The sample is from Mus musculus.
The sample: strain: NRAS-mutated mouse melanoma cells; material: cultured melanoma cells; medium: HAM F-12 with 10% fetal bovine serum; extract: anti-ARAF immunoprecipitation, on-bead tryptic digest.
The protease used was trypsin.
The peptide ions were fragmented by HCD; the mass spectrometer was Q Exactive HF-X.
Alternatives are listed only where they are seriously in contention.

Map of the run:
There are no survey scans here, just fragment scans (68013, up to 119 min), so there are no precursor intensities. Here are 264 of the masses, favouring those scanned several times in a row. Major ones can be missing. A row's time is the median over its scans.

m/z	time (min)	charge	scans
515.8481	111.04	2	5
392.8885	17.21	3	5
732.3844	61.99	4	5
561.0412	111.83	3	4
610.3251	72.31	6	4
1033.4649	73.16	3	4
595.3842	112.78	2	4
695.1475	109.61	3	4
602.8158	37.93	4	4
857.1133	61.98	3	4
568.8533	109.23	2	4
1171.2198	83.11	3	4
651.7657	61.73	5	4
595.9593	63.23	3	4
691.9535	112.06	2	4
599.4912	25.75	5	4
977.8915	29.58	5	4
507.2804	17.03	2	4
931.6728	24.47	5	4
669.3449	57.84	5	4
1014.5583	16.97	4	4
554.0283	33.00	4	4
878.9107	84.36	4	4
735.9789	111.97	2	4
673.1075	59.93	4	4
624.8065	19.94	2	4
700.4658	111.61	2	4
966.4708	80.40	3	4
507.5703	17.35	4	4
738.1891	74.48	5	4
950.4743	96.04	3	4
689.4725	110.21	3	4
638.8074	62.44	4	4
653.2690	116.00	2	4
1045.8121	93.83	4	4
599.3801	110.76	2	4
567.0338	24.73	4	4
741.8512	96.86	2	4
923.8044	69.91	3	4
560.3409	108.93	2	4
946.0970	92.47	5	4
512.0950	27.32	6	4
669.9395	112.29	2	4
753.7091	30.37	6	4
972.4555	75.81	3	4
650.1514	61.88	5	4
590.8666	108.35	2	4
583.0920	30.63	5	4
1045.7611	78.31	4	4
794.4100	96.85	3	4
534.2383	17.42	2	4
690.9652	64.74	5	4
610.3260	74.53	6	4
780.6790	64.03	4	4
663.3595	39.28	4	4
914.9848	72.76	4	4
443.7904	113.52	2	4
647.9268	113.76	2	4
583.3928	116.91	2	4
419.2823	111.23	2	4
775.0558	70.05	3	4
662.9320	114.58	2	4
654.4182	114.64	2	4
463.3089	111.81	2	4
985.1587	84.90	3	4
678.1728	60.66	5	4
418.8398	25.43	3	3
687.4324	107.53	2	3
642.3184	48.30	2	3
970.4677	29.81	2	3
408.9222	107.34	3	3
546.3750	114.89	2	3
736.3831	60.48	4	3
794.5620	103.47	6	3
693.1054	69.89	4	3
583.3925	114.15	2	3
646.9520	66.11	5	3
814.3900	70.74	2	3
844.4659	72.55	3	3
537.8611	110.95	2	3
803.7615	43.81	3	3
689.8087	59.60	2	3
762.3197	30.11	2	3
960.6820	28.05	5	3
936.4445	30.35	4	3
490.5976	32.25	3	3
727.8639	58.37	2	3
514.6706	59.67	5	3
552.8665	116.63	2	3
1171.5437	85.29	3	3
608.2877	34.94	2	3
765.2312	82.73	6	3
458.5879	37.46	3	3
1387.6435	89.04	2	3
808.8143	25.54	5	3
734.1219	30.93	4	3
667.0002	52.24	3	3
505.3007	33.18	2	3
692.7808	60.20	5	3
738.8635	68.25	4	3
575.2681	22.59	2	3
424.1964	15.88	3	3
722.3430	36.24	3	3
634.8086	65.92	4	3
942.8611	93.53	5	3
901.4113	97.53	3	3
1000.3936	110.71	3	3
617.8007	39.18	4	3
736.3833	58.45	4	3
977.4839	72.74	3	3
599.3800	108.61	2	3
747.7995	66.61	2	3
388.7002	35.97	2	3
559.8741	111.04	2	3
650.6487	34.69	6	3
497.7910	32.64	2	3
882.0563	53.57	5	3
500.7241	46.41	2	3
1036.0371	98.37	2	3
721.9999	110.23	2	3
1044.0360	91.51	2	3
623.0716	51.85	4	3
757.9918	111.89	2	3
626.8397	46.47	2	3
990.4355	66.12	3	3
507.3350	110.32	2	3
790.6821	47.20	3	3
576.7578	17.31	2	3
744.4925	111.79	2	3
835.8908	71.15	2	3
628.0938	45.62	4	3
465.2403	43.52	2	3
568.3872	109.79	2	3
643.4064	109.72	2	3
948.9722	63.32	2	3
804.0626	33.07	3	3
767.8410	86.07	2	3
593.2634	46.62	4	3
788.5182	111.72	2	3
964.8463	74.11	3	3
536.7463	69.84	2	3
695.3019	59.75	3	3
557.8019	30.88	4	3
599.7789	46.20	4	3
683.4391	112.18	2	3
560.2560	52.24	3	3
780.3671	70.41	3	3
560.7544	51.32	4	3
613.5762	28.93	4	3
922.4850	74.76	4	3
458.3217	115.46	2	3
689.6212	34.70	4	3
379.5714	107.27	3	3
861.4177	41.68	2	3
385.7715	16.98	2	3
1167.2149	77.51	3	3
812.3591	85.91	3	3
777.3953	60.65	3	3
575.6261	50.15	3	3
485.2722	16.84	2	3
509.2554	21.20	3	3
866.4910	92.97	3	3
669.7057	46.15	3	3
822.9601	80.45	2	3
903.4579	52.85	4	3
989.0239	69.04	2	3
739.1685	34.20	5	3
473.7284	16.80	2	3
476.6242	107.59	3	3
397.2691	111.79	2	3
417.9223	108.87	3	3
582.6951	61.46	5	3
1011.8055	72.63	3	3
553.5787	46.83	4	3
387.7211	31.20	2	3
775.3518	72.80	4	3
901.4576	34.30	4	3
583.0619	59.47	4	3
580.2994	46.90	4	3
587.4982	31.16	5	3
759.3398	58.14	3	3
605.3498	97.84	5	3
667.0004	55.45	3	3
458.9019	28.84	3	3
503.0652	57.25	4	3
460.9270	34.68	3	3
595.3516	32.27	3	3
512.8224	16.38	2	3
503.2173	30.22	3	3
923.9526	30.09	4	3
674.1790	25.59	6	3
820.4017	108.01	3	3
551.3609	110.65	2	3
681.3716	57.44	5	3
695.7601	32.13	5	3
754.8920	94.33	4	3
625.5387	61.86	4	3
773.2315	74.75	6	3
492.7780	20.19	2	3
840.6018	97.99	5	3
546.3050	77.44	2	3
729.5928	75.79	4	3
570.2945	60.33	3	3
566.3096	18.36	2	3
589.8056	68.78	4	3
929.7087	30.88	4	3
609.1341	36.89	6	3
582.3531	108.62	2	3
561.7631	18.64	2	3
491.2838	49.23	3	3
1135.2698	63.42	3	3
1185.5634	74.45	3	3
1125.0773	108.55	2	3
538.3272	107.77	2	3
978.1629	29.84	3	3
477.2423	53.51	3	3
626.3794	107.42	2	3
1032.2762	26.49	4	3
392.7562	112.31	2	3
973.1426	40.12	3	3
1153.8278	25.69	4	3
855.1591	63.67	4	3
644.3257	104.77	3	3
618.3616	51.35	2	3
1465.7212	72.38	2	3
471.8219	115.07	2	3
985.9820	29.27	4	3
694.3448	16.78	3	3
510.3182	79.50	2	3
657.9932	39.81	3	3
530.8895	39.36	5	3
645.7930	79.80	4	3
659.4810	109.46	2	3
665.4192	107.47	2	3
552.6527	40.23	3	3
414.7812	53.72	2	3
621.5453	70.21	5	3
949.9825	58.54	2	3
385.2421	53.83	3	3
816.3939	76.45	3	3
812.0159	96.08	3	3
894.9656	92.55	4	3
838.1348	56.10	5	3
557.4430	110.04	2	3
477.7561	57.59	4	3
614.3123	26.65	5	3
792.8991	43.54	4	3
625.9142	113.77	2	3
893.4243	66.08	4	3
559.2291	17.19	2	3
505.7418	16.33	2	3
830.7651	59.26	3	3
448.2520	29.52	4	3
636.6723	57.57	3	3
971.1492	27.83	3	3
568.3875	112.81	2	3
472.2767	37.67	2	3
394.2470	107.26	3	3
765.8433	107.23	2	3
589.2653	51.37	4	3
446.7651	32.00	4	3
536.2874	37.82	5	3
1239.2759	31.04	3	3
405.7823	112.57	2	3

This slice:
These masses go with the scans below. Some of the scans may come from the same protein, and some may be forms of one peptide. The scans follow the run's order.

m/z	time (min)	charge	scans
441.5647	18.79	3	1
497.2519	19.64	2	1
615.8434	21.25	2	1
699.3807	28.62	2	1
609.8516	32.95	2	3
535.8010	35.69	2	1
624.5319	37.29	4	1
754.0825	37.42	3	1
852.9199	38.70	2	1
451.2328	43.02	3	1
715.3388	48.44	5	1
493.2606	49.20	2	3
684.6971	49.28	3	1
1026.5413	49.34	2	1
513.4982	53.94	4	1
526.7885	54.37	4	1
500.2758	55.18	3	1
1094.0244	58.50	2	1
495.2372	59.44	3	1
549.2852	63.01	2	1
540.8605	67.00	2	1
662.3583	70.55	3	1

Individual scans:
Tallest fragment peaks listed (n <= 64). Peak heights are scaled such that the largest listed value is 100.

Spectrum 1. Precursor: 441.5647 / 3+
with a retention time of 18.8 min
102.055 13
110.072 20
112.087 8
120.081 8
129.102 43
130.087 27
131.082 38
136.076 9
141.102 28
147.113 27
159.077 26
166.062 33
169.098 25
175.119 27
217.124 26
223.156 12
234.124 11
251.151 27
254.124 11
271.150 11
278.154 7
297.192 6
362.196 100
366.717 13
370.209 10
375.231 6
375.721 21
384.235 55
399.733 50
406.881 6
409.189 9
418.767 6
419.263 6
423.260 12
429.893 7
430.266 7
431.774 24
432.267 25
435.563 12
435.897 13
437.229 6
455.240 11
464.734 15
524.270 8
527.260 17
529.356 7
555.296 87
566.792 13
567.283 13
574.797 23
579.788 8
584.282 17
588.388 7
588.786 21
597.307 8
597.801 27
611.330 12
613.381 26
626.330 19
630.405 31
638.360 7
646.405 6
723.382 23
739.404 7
Peptide: NRPSETSRFTK, 0.99
From: Nuclear receptor subfamily 1 group D member 1 (Nr1d1, Q3UV55)
Ion assignments: {"147.113": "y1+", "638.360": "y5+", "739.404": "y6+", "370.209": "y6++", "271.150": "b2+", "455.240": "b4+", "584.282": "b5+", "464.734": "b8++", "588.786": "b10++", "129.102": "y1-H2O+", "130.087": "y1-NH3+", "254.124": "b2-NH3+", "437.229": "b4-H2O+", "579.788": "b10-H2O++", "435.563": "prec-H2O+++", "435.897": "prec-NH3+++", "102.055": "Imm-E", "112.087": "Imm-R-NH3", "120.081": "Imm-F"}

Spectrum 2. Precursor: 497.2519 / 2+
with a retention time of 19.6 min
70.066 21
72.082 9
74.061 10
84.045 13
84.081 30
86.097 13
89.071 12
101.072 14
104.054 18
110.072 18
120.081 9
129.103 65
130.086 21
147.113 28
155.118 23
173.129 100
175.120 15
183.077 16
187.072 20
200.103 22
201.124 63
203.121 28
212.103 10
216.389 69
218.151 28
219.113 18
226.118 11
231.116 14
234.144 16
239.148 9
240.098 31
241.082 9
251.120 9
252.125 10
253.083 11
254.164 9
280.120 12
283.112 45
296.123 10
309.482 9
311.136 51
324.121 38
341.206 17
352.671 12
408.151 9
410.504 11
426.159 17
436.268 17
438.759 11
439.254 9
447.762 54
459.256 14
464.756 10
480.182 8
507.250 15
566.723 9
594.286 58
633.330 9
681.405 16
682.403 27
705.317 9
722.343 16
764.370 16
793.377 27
Peptide: SLAQSASSSR, 0.90
From: G patch domain-containing protein 1 (Gpatch1, Q9DBM1)
Ion assignments: {"175.120": "y1+", "507.250": "y5+", "594.286": "y6+", "722.343": "y7+", "793.377": "y8+", "201.124": "b2+", "705.317": "y7-NH3+", "352.671": "y7-H2O++", "173.129": "a2+", "84.045": "Imm-Q-NH3", "86.097": "Imm-L/I", "101.072": "Imm-Q"}

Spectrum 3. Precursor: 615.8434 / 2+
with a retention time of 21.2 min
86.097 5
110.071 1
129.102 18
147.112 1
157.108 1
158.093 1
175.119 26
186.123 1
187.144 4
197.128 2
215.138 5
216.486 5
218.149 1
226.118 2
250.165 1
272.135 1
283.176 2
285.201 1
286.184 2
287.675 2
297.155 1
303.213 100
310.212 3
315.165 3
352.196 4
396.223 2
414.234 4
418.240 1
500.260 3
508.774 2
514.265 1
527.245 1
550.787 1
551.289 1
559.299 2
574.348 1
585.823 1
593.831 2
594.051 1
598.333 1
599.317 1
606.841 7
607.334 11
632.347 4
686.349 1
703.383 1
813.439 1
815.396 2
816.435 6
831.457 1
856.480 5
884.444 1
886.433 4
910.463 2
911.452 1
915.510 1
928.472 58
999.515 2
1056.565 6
Peptide: LTIAEERDKR, 0.99
From: Small ribosomal subunit protein eS4 (Rps4x, P62702)
Ion assignments: {"175.119": "y1+", "303.213": "y2+", "418.240": "y3+", "703.383": "y5+", "352.196": "y5++", "508.774": "y8++", "559.299": "y9++", "215.138": "b2+", "813.439": "b7+", "928.472": "b8+", "1056.565": "b9+", "157.108": "y1-H2O+", "158.093": "y1-NH3+", "285.201": "y2-H2O+", "286.184": "y2-NH3+", "815.396": "y6-NH3+", "886.433": "y7-NH3+", "999.515": "y8-NH3+", "500.260": "y8-NH3++", "550.787": "y9-NH3++", "197.128": "b2-H2O+", "310.212": "b3-H2O+", "910.463": "b8-H2O+", "911.452": "b8-NH3+", "187.144": "a2+", "606.841": "prec-H2O++", "607.334": "prec-NH3++", "272.135": "int. RD", "86.097": "Imm-L/I", "551.289": "y9-NH3++ 13C"}

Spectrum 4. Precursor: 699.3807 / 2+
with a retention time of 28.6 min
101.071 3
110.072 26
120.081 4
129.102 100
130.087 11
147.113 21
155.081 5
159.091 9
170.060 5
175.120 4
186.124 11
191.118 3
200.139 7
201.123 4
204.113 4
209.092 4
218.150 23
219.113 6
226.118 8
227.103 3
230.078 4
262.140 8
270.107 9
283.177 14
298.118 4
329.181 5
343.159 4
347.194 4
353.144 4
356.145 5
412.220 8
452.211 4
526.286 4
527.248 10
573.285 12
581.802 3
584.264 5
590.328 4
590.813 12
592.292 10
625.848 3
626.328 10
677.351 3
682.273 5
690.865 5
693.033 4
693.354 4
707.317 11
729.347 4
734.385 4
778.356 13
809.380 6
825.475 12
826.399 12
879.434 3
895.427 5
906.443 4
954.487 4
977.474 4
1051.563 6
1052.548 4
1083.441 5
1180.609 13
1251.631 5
Peptide: FAVHRITPEEAK, 0.99
From: Small ribosomal subunit protein eS4 (Rps4x, P62702)
Ion assignments: {"147.113": "y1+", "218.150": "y2+", "347.194": "y3+", "573.285": "y5+", "590.328": "y10++", "625.848": "y11++", "219.113": "b2+", "825.475": "b7+", "1051.563": "b9+", "526.286": "b9++", "1180.609": "b10+", "590.813": "b10++", "1251.631": "b11+", "626.328": "b11++", "129.102": "y1-H2O+", "130.087": "y1-NH3+", "200.139": "y2-H2O+", "201.123": "y2-NH3+", "329.181": "y3-H2O+", "581.802": "b10-H2O++", "191.118": "a2+", "690.865": "prec-NH3++", "356.145": "int. PEE", "110.072": "Imm-H", "120.081": "Imm-F"}

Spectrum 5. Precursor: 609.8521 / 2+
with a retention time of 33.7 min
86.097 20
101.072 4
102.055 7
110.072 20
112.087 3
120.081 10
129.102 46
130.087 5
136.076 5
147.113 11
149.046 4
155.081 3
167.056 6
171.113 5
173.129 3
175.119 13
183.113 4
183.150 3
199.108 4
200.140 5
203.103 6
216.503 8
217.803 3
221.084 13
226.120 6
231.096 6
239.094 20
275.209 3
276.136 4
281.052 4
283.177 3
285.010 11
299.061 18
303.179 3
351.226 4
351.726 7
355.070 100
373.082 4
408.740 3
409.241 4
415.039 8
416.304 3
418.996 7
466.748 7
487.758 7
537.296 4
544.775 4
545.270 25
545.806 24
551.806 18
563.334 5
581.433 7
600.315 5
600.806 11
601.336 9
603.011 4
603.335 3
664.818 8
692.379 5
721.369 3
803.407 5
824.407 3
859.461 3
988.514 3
Peptide: KNLQEVFGKR, 0.35 / other, 0.65
From: Palmitoyltransferase ZDHHC22 (Zdhhc22, A0PK84), if the peptide is right
Ion assignments: {"175.119": "y1+", "545.806": "y9++", "859.461": "b7+", "537.296": "y9-NH3++", "226.120": "b2-NH3+", "601.336": "prec-NH3++", "86.097": "Imm-L/I", "101.072": "Imm-Q", "102.055": "Imm-E", "112.087": "Imm-R-NH3", "120.081": "Imm-F"}

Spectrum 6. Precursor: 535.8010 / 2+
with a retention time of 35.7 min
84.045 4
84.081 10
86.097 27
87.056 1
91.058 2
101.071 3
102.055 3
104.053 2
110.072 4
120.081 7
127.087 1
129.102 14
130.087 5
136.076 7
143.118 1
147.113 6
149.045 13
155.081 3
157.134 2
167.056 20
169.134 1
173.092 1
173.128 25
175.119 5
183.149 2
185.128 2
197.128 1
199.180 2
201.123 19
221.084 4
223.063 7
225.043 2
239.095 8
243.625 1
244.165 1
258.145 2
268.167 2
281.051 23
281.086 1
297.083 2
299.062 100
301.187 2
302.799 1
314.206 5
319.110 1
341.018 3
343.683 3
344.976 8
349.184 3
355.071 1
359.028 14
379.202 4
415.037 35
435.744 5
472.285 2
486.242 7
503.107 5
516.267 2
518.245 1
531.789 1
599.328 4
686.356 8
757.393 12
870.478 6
Peptide: SLLASLHSSR, 0.99
From: E3 ubiquitin-protein ligase UBR4 (Ubr4, A2AN08)
Ion assignments: {"175.119": "y1+", "349.184": "y3+", "486.242": "y4+", "599.328": "y5+", "686.356": "y6+", "343.683": "y6++", "757.393": "y7+", "379.202": "y7++", "870.478": "y8+", "435.744": "y8++", "201.123": "b2+", "314.206": "b3+", "173.128": "a2+", "86.097": "Imm-L/I", "110.072": "Imm-H"}

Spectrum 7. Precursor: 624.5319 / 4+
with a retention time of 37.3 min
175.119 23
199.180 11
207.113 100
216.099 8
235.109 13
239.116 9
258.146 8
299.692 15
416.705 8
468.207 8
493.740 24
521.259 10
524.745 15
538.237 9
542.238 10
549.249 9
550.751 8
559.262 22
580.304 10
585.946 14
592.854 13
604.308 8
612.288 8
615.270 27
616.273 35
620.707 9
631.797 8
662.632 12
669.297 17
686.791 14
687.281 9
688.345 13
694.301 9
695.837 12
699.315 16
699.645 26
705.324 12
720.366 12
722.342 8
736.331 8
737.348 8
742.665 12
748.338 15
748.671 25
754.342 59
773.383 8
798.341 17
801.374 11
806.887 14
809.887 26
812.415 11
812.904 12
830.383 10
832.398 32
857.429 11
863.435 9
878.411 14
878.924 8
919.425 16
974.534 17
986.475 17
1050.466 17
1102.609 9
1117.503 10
Peptide: SFFQDDHGADSENAENRPFRR, 0.99
From: Proline-rich coiled-coil 2B (Prrc2b, F8WHT3)
Ion assignments: {"175.119": "y1+", "974.534": "y7+", "580.304": "y9++", "688.345": "y11++", "521.259": "y13+++", "809.887": "y14++", "878.411": "y15++", "585.946": "y15+++", "662.632": "y17+++", "705.324": "y18+++", "754.342": "y19+++", "235.109": "b2+", "737.348": "y12-NH3++", "801.374": "y14-NH3++", "207.113": "a2+"}

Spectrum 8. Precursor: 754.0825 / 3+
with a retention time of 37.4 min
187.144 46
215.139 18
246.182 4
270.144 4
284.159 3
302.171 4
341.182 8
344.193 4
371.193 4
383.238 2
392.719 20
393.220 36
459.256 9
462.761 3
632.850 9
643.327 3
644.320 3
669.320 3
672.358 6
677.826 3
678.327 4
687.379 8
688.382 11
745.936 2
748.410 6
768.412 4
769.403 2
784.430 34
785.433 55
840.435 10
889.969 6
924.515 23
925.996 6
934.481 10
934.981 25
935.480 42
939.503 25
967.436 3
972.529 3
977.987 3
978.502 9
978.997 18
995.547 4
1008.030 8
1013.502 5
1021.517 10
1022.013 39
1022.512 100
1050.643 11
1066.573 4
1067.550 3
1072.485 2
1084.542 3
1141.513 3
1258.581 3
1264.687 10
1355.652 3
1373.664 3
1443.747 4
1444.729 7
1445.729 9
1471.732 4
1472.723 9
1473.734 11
Peptide: IGVITNRERHPGSFDVVHVK, 0.60 / other, 0.40
From: Small ribosomal subunit protein eS4 (Rps4x, P62702), if the peptide is right
Ion assignments: {"246.182": "y2+", "383.238": "y3+", "840.435": "b15++", "889.969": "b16++", "939.503": "b17++", "1008.030": "b18++", "1066.573": "y10-H2O+", "1067.550": "y10-NH3+", "748.410": "prec-NH3+++"}

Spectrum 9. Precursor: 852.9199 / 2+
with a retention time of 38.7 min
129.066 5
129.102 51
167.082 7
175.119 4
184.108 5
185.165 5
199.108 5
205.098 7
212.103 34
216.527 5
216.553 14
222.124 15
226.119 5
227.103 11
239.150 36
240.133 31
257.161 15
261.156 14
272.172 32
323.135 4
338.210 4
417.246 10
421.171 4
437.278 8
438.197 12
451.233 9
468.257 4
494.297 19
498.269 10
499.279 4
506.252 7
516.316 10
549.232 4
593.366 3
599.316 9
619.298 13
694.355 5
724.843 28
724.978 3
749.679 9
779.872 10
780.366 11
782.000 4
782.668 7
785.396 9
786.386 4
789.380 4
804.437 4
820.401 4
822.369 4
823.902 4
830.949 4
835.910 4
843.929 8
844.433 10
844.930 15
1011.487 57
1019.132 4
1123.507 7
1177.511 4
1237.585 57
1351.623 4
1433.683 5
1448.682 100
Peptide: KQPNPEPEWTPEPR, 0.99
From: Proline-rich coiled-coil 2B (Prrc2b, F8WHT3)
Ion assignments: {"175.119": "y1+", "272.172": "y2+", "498.269": "y4+", "599.316": "y5+", "785.396": "y6+", "1011.487": "y8+", "506.252": "y8++", "1237.585": "y10+", "619.298": "y10++", "1351.623": "y11+", "1448.682": "y12+", "724.843": "y12++", "257.161": "b2+", "468.257": "b4+", "694.355": "b6+", "1433.683": "b12+", "1123.507": "y9-NH3+", "779.872": "y13-H2O++", "780.366": "y13-NH3++", "239.150": "b2-H2O+", "240.133": "b2-NH3+", "451.233": "b4-NH3+", "184.108": "int. PN-CO", "199.108": "int. TP", "212.103": "int. PN", "226.119": "int. QP", "227.103": "int. PE", "438.197": "int. PNPE"}

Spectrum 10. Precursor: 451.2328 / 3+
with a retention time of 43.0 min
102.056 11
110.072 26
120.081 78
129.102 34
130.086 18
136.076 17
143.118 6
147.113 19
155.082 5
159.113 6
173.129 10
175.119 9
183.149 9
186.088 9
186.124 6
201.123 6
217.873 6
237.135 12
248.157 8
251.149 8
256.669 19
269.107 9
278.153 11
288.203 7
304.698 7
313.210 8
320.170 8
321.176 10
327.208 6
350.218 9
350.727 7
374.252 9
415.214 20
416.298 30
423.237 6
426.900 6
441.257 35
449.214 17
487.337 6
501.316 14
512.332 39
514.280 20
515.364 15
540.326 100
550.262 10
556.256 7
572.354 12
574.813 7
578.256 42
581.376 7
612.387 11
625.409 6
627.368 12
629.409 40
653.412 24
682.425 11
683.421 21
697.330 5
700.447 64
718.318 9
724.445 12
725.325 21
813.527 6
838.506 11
Peptide: RYEEFLVHMK, 0.99
From: G patch domain-containing protein 1 (Gpatch1, Q9DBM1)
Ion assignments: {"147.113": "y1+", "278.153": "y2+", "415.214": "y3+", "514.280": "y4+", "627.368": "y5+", "320.170": "b2+", "449.214": "b3+", "578.256": "b4+", "725.325": "b5+", "129.102": "y1-H2O+", "130.086": "y1-NH3+", "550.262": "a4+", "697.330": "a5+", "350.218": "int. LVH", "102.056": "Imm-E", "110.072": "Imm-H", "120.081": "Imm-F", "136.076": "Imm-Y"}
Another precursor seems to contribute: GRLNVLANVIRK (3+, m/z 451.62): y3+ 416.298, b4+ 441.257, y4+ 515.364, b5+ 540.326, y5+ 629.409, b6+ 653.412, y6+ 700.447, b7+ 724.445, y7+ 813.527

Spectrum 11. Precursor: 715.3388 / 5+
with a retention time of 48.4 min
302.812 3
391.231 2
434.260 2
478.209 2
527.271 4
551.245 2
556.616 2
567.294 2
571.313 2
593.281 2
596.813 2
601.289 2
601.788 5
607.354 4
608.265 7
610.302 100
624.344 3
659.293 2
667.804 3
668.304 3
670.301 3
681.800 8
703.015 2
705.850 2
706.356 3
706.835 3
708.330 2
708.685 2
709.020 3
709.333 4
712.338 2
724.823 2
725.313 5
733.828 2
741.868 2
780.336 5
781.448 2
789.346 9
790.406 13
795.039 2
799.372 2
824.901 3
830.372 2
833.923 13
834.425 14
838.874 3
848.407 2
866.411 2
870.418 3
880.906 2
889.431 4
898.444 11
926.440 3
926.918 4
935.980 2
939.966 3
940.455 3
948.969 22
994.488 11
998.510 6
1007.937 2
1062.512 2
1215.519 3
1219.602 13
Peptide: LKESDHEFDNFSQVTESPTGREEEPLHTVSK, 0.90
From: PAN2-PAN3 deadenylation complex catalytic subunit Pan2 (Pan2, Q8BGF7)
Ion assignments: {"434.260": "y4+", "571.313": "y5+", "781.448": "y7+", "391.231": "y7++", "741.868": "y13++", "790.406": "y14++", "527.271": "y14+++", "833.923": "y15++", "898.444": "y16++", "948.969": "y17++", "998.510": "y18++", "1062.512": "y19++", "708.685": "y19+++", "551.245": "b9++", "1215.519": "b10+", "608.265": "b10++", "681.800": "b11++", "725.313": "b12++", "789.346": "b13++", "838.874": "b14++", "593.281": "b15+++", "889.431": "y16-H2O++", "939.966": "y17-H2O++", "940.455": "y17-NH3++", "780.336": "b13-H2O++", "830.372": "b14-NH3++", "880.906": "b15-NH3++", "709.020": "y19+++ 13C", "834.425": "y15++ 13C"}

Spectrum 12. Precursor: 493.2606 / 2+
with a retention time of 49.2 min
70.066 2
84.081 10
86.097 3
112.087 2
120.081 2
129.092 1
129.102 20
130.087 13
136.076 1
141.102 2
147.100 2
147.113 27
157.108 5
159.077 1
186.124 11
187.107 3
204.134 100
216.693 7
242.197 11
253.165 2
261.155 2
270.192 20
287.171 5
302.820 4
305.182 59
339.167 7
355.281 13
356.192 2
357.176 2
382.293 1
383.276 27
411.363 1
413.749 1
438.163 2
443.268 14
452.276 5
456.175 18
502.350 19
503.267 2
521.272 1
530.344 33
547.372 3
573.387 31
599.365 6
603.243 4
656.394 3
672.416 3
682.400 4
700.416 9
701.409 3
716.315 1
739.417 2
Peptide: not identified

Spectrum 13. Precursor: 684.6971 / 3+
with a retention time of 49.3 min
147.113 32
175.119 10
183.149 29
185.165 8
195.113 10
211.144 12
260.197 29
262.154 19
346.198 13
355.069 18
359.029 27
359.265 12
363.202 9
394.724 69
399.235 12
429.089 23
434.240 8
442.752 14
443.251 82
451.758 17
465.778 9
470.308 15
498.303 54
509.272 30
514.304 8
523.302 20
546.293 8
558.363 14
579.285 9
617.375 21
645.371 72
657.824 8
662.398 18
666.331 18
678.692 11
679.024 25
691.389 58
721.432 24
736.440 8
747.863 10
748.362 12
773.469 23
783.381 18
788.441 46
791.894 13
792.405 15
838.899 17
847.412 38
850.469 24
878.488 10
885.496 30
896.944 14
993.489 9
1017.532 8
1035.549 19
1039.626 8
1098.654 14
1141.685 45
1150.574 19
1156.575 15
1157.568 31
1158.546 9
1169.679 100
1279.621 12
Peptide: RELVFKEDGQEYAQVIK, 0.99
From: Eukaryotic translation initiation factor 1A (Eif1a, Q60872) (or a close relative)
Ion assignments: {"147.113": "y1+", "260.197": "y2+", "359.265": "y3+", "558.363": "y5+", "721.432": "y6+", "850.469": "y7+", "1035.549": "y9+", "1150.574": "y10+", "1279.621": "y11+", "399.235": "b3+", "498.303": "b4+", "645.371": "b5+", "773.469": "b6+", "451.758": "b7++", "1017.532": "b8+", "509.272": "b8++", "666.331": "b11++", "747.863": "b12++", "783.381": "b13++", "847.412": "b14++", "896.944": "b15++", "442.752": "b7-H2O++", "443.251": "b7-NH3++", "657.824": "b11-NH3++", "838.899": "b14-NH3++", "470.308": "a4+", "617.375": "a5+", "678.692": "prec-H2O+++", "679.024": "prec-NH3+++", "748.362": "b12++ 13C"}
Another precursor seems to contribute: AAVGPARLPPPAAPPPAPPPGR (3+, m/z 685.39): y1+ 175.119, y5+ 523.302, y7+ 691.389, y8+ 788.441, y9+ 885.496, b13+ 1169.679

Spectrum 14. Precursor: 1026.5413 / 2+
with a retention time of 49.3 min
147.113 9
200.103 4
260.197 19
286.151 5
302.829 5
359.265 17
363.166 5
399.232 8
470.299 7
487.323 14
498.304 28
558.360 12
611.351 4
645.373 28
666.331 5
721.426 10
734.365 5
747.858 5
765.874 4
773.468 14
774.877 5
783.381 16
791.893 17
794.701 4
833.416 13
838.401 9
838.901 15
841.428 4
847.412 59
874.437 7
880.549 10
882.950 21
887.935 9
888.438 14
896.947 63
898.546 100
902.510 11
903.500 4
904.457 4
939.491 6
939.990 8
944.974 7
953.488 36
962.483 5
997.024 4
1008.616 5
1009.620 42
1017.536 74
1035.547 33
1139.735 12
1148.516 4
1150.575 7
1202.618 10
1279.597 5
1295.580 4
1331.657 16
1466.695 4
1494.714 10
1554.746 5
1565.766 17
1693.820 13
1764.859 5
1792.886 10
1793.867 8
The same neutral mass as scan 13, at another charge and at about the same time. Recurring here: that scan's b15++, y1+, y2+, y3+, y5+, y6+, y9+ and y10+.
Peptide: RELVFKEDGQEYAQVIK, 0.99
From: Eukaryotic translation initiation factor 1A (Eif1a, Q60872) (or a close relative)
Ion assignments: {"147.113": "y1+", "260.197": "y2+", "359.265": "y3+", "487.323": "y4+", "558.360": "y5+", "721.426": "y6+", "1035.547": "y9+", "1150.575": "y10+", "286.151": "b2+", "399.232": "b3+", "498.304": "b4+", "645.373": "b5+", "773.468": "b6+", "902.510": "b7+", "1017.536": "b8+", "1202.618": "b10+", "1331.657": "b11+", "666.331": "b11++", "1494.714": "b12+", "747.858": "b12++", "1565.766": "b13+", "783.381": "b13++", "1693.820": "b14+", "847.412": "b14++", "1792.886": "b15+", "896.947": "b15++", "953.488": "b16++", "470.299": "y4-NH3+", "939.491": "y16-H2O++", "774.877": "b13-NH3++", "838.401": "b14-H2O++", "838.901": "b14-NH3++", "887.935": "b15-H2O++", "888.438": "b15-NH3++", "944.974": "b16-NH3++", "200.103": "int. AQ", "363.166": "int. YAQ", "939.990": "y16-H2O++ 13C"}

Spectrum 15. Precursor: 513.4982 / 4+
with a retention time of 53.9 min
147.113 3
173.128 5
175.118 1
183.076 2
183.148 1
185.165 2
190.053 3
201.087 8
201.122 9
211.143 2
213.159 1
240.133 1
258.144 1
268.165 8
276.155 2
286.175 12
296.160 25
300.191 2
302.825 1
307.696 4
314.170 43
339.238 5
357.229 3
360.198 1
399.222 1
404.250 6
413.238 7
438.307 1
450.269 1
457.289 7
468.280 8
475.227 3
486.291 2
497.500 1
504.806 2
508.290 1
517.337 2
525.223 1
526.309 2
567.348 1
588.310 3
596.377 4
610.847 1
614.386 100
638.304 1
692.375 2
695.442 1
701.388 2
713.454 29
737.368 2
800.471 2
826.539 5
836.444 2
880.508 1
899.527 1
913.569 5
Peptide: (ac)-M(ox)ESDFYLRYYVGHKGK, 0.90
From: Protein mago nashi homolog (Magoh, P61327)
Ion assignments: {"147.113": "y1+", "526.309": "y5+", "610.847": "y10++", "692.375": "y11++", "190.053": "b1+", "497.500": "prec-CH4SO++++"}
Another precursor seems to contribute: MANAHIVVLIDNAR (3+, m/z 512.95): y1+ 175.118, y3+ 360.198, y4+ 475.227, b5+ 525.223, y5+ 588.310, b6+ 638.304, y6+ 701.388, b8+ 836.444, y8+ 899.527

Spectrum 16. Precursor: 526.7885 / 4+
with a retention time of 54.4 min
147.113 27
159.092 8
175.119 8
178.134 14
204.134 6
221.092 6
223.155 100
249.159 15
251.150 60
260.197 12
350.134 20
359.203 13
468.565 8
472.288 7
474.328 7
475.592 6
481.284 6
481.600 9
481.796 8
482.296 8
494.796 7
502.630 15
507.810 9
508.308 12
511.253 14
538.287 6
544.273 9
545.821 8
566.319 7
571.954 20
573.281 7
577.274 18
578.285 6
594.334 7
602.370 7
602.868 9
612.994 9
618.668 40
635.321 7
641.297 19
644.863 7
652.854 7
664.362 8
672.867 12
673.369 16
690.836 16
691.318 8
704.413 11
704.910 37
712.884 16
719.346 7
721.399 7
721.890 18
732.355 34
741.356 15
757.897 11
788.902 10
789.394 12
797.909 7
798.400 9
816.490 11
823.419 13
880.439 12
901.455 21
Peptide: HIPGFRDLSQHDQVTLLK, 0.90
From: Nuclear receptor subfamily 1 group D member 1 (Nr1d1, Q3UV55)
Ion assignments: {"147.113": "y1+", "260.197": "y2+", "474.328": "y4+", "618.668": "y16+++", "251.150": "b2+", "823.419": "b7+", "468.565": "b12+++", "511.253": "b13+++", "544.273": "b14+++", "223.155": "a2+", "573.281": "int. PGFRD"}

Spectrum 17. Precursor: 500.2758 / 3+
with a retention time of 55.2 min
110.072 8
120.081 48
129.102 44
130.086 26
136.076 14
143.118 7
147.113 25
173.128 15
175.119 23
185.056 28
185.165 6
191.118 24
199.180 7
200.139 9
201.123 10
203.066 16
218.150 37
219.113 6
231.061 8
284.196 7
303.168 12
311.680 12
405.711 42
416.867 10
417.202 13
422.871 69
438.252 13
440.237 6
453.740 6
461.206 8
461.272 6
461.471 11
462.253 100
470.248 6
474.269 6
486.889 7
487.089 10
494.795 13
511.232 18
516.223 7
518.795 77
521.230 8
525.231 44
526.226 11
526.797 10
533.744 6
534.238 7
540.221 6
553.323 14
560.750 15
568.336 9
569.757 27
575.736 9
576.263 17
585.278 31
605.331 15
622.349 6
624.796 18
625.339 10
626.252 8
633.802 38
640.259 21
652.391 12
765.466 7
Peptide: AFSLNSNLVLHQR, 0.90
From: Zinc finger protein with KRAB and SCAN domains 1 (Zkscan1, Q8BGS3)
Ion assignments: {"175.119": "y1+", "440.237": "y3+", "553.323": "y4+", "652.391": "y5+", "765.466": "y6+", "219.113": "b2+", "191.118": "a2+", "110.072": "Imm-H", "120.081": "Imm-F"}

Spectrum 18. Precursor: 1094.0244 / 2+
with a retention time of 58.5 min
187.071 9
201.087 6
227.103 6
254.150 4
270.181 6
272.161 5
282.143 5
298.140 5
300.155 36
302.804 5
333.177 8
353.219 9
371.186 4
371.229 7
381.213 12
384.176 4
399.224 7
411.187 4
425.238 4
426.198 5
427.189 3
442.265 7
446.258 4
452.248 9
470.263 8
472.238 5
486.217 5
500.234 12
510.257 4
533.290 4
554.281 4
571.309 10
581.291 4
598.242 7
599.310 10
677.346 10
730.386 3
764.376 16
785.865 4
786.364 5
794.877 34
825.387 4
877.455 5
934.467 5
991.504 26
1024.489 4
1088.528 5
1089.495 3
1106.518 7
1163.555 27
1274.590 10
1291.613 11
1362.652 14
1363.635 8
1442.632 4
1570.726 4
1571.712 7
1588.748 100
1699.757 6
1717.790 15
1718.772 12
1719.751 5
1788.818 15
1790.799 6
Peptide: EGLVAEPEAQGDGGLSGSSLGEK, 0.99
From: Proline-rich coiled-coil 2B (Prrc2b, F8WHT3)
Ion assignments: {"333.177": "y3+", "446.258": "y4+", "533.290": "y5+", "677.346": "y7+", "764.376": "y8+", "877.455": "y9+", "991.504": "y11+", "1106.518": "y12+", "1163.555": "y13+", "1291.613": "y14+", "1362.652": "y15+", "1588.748": "y17+", "794.877": "y17++", "1717.790": "y18+", "1788.818": "y19+", "187.071": "b2+", "300.155": "b3+", "399.224": "b4+", "470.263": "b5+", "599.310": "b6+", "825.387": "b8+", "1024.489": "b10+", "1088.528": "y12-H2O+", "1089.495": "y12-NH3+", "1274.590": "y14-NH3+", "1570.726": "y17-H2O+", "1571.712": "y17-NH3+", "785.865": "y17-H2O++", "786.364": "y17-NH3++", "1699.757": "y18-H2O+", "282.143": "b3-H2O+", "381.213": "b4-H2O+", "452.248": "b5-H2O+", "581.291": "b6-H2O+", "272.161": "a3+", "371.229": "a4+", "442.265": "a5+", "571.309": "a6+", "201.087": "int. AE", "227.103": "int. EP", "270.181": "int. GLV", "298.140": "int. AEP", "426.198": "int. PEAQ"}

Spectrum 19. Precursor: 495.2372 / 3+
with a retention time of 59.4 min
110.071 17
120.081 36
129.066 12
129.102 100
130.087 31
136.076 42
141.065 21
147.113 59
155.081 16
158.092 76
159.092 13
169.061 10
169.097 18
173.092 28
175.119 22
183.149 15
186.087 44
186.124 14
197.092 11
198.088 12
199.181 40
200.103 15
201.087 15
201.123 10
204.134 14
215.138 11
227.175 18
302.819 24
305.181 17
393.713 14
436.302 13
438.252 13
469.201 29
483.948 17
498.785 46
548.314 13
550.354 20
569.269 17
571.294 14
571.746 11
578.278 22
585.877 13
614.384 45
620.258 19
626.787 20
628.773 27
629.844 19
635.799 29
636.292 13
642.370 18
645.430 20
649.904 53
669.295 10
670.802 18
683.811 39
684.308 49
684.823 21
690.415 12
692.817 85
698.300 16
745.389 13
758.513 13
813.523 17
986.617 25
Peptide: VNDTIQIDLETGK with a calcium ion in place of two protons (+37.947 Da); the site is not settled, 0.90
From: Small ribosomal subunit protein eS4 (Rps4x, P62702)
Ion assignments: {"147.113": "y1+", "204.134": "y2+", "305.181": "y3+", "578.278": "y10++", "635.799": "y11++", "692.817": "y12++", "129.102": "y1-H2O+", "130.087": "y1-NH3+", "626.787": "y11-H2O++", "683.811": "y12-H2O++", "684.308": "y12-NH3++", "197.092": "b2-NH3+", "186.124": "a2+"}

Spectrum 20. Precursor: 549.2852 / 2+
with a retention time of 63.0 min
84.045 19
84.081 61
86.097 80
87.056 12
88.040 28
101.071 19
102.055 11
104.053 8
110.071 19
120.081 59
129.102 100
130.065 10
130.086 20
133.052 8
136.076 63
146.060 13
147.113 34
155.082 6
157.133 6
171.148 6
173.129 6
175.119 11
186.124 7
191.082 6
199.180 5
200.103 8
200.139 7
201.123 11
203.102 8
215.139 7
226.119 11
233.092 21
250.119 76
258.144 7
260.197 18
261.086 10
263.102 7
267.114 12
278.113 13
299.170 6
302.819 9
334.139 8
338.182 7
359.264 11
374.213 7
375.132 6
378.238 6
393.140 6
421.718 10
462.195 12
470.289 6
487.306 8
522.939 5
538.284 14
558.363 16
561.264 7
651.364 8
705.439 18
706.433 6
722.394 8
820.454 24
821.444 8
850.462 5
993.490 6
Peptide: NYDFAQVLK, 0.99
From: PAN2-PAN3 deadenylation complex catalytic subunit Pan2 (Pan2, Q8BGF7)
Ion assignments: {"147.113": "y1+", "260.197": "y2+", "359.264": "y3+", "558.363": "y5+", "820.454": "y7+", "278.113": "b2+", "393.140": "b3+", "129.102": "y1-H2O+", "130.086": "y1-NH3+", "261.086": "b2-NH3+", "375.132": "b3-H2O+", "87.056": "a1+", "250.119": "a2+", "200.103": "int. AQ", "263.102": "int. DF", "299.170": "int. AQV", "334.139": "int. DFA", "462.195": "int. DFAQ", "84.045": "Imm-Q-NH3", "84.081": "Imm-K-NH3", "86.097": "Imm-L/I", "88.040": "Imm-D", "101.071": "Imm-Q", "120.081": "Imm-F", "136.076": "Imm-Y"}

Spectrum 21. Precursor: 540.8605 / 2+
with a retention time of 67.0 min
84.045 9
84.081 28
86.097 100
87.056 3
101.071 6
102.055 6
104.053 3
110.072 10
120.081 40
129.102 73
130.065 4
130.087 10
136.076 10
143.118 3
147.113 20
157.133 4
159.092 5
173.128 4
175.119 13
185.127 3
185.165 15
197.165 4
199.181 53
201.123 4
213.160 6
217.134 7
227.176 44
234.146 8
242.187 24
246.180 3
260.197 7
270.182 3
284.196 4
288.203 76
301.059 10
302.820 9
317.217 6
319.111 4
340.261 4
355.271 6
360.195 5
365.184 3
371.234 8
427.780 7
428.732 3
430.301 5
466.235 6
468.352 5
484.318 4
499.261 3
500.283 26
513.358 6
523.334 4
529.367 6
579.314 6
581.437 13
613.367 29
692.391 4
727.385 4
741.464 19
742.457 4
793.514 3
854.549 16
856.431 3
Peptide: LLLKLPDLR, 0.99
From: Nuclear receptor subfamily 1 group D member 1 (Nr1d1, Q3UV55) (or a close relative)
Ion assignments: {"175.119": "y1+", "288.203": "y2+", "500.283": "y4+", "613.367": "y5+", "741.464": "y6+", "371.234": "y6++", "854.549": "y7+", "427.780": "y7++", "484.318": "y8++", "227.176": "b2+", "340.261": "b3+", "468.352": "b4+", "581.437": "b5+", "793.514": "b7+", "199.181": "a2+", "242.187": "int. LK", "355.271": "int. LLK", "84.081": "Imm-K-NH3", "86.097": "Imm-L/I"}
Another precursor seems to contribute: VIRGWDEALLTMSK (3+, m/z 540.29): y1+ 147.113, b2+ 213.160, y2+ 234.146, y3+ 365.184, y4+ 466.235, y5+ 579.314, b6+ 727.385, b7+ 856.431

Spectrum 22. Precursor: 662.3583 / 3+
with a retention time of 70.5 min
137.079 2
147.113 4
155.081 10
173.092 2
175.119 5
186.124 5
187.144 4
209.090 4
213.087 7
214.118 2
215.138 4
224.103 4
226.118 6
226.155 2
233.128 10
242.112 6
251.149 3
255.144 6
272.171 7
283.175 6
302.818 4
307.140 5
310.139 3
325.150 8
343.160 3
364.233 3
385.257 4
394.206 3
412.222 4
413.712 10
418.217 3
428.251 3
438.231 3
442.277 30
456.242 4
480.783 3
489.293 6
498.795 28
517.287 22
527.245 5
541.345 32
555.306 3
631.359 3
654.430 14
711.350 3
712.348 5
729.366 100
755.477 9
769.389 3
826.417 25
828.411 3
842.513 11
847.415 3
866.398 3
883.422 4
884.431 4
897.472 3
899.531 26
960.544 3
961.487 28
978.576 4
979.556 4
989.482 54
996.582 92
Peptide: RFNVPDPYPGSTLVGLPR, 0.99
From: G patch domain-containing protein 1 (Gpatch1, Q9DBM1)
Ion assignments: {"175.119": "y1+", "272.171": "y2+", "385.257": "y3+", "442.277": "y4+", "541.345": "y5+", "654.430": "y6+", "755.477": "y7+", "842.513": "y8+", "899.531": "y9+", "996.582": "y10+", "498.795": "y10++", "418.217": "b3+", "517.287": "b4+", "729.366": "b6+", "826.417": "b7+", "413.712": "b7++", "989.482": "b8+", "255.144": "y2-NH3+", "978.576": "y10-H2O+", "979.556": "y10-NH3+", "711.350": "b6-H2O+", "897.472": "b17-NH3++", "489.293": "a4+", "961.487": "a8+", "155.081": "int. PG", "186.124": "int. NV-CO", "187.144": "int. TL-CO", "213.087": "int. PD", "214.118": "int. NV", "215.138": "int. TL", "224.103": "int. PGS-H2O", "242.112": "int. PGS", "310.139": "int. PDP", "343.160": "int. PGST", "456.242": "int. PGSTL"}

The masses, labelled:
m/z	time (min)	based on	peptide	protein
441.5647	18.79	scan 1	NRPSETSRFTK	Nr1d1
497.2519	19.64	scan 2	SLAQSASSSR	Gpatch1
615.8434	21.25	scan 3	LTIAEERDKR	Rps4x
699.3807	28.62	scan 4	FAVHRITPEEAK	Rps4x
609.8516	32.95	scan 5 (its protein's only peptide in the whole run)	KNLQEVFGKR (only a guess)	Zdhhc22, if the peptide is right (rests on one peptide)
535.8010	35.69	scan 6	SLLASLHSSR	Ubr4
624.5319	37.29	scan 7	SFFQDDHGADSENAENRPFRR	Prrc2b
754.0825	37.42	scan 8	IGVITNRERHPGSFDVVHVK (uncertain)	Rps4x, if the peptide is right
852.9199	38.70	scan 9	KQPNPEPEWTPEPR	Prrc2b
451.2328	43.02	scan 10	RYEEFLVHMK	Gpatch1
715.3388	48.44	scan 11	LKESDHEFDNFSQVTESPTGREEEPLHTVSK	Pan2
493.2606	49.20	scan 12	not assigned	-
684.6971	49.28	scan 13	RELVFKEDGQEYAQVIK	Eif1a (or a close relative)
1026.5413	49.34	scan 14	RELVFKEDGQEYAQVIK	Eif1a (or a close relative)
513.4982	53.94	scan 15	(ac)-M(ox)ESDFYLRYYVGHKGK	Magoh
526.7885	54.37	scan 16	HIPGFRDLSQHDQVTLLK	Nr1d1
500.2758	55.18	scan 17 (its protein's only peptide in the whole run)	AFSLNSNLVLHQR	Zkscan1 (rests on one peptide)
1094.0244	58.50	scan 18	EGLVAEPEAQGDGGLSGSSLGEK	Prrc2b
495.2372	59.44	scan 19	VNDTIQIDLETGK with a calcium ion in place of two protons (+37.947 Da); the site is not settled	Rps4x
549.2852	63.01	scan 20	NYDFAQVLK	Pan2
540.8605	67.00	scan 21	LLLKLPDLR	Nr1d1 (or a close relative)
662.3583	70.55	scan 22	RFNVPDPYPGSTLVGLPR	Gpatch1

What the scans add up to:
- Scans 1, 16 and 21: 3 peptides of Nuclear receptor subfamily 1 group D member 1 (Nr1d1, Q3UV55). These scans cover residues 457-474 and 578-597 of its 615 residues. 1 of the peptides could also come from a close relative.
- Scans 2, 10 and 22: 3 peptides of G patch domain-containing protein 1 (Gpatch1, Q9DBM1). These scans cover residues 465-474, 515-524 and 622-639 of its 930 residues.
- Scans 3, 4 and 19: 3 peptides of Small ribosomal subunit protein eS4 (Rps4x, P62702). These scans cover residues 109-120, 156-168 and 246-255 of its 263 residues. Scan 8 may belong here too.
- Scans 7, 9 and 18: 3 peptides of Proline-rich coiled-coil 2B (Prrc2b, F8WHT3). These scans cover residues 927-940, 1291-1311 and 1401-1423 of its 2230 residues.
- Scans 11 and 20: 2 peptides of PAN2-PAN3 deadenylation complex catalytic subunit Pan2 (Pan2, Q8BGF7). These scans cover residues 458-488 and 692-700 of its 1200 residues.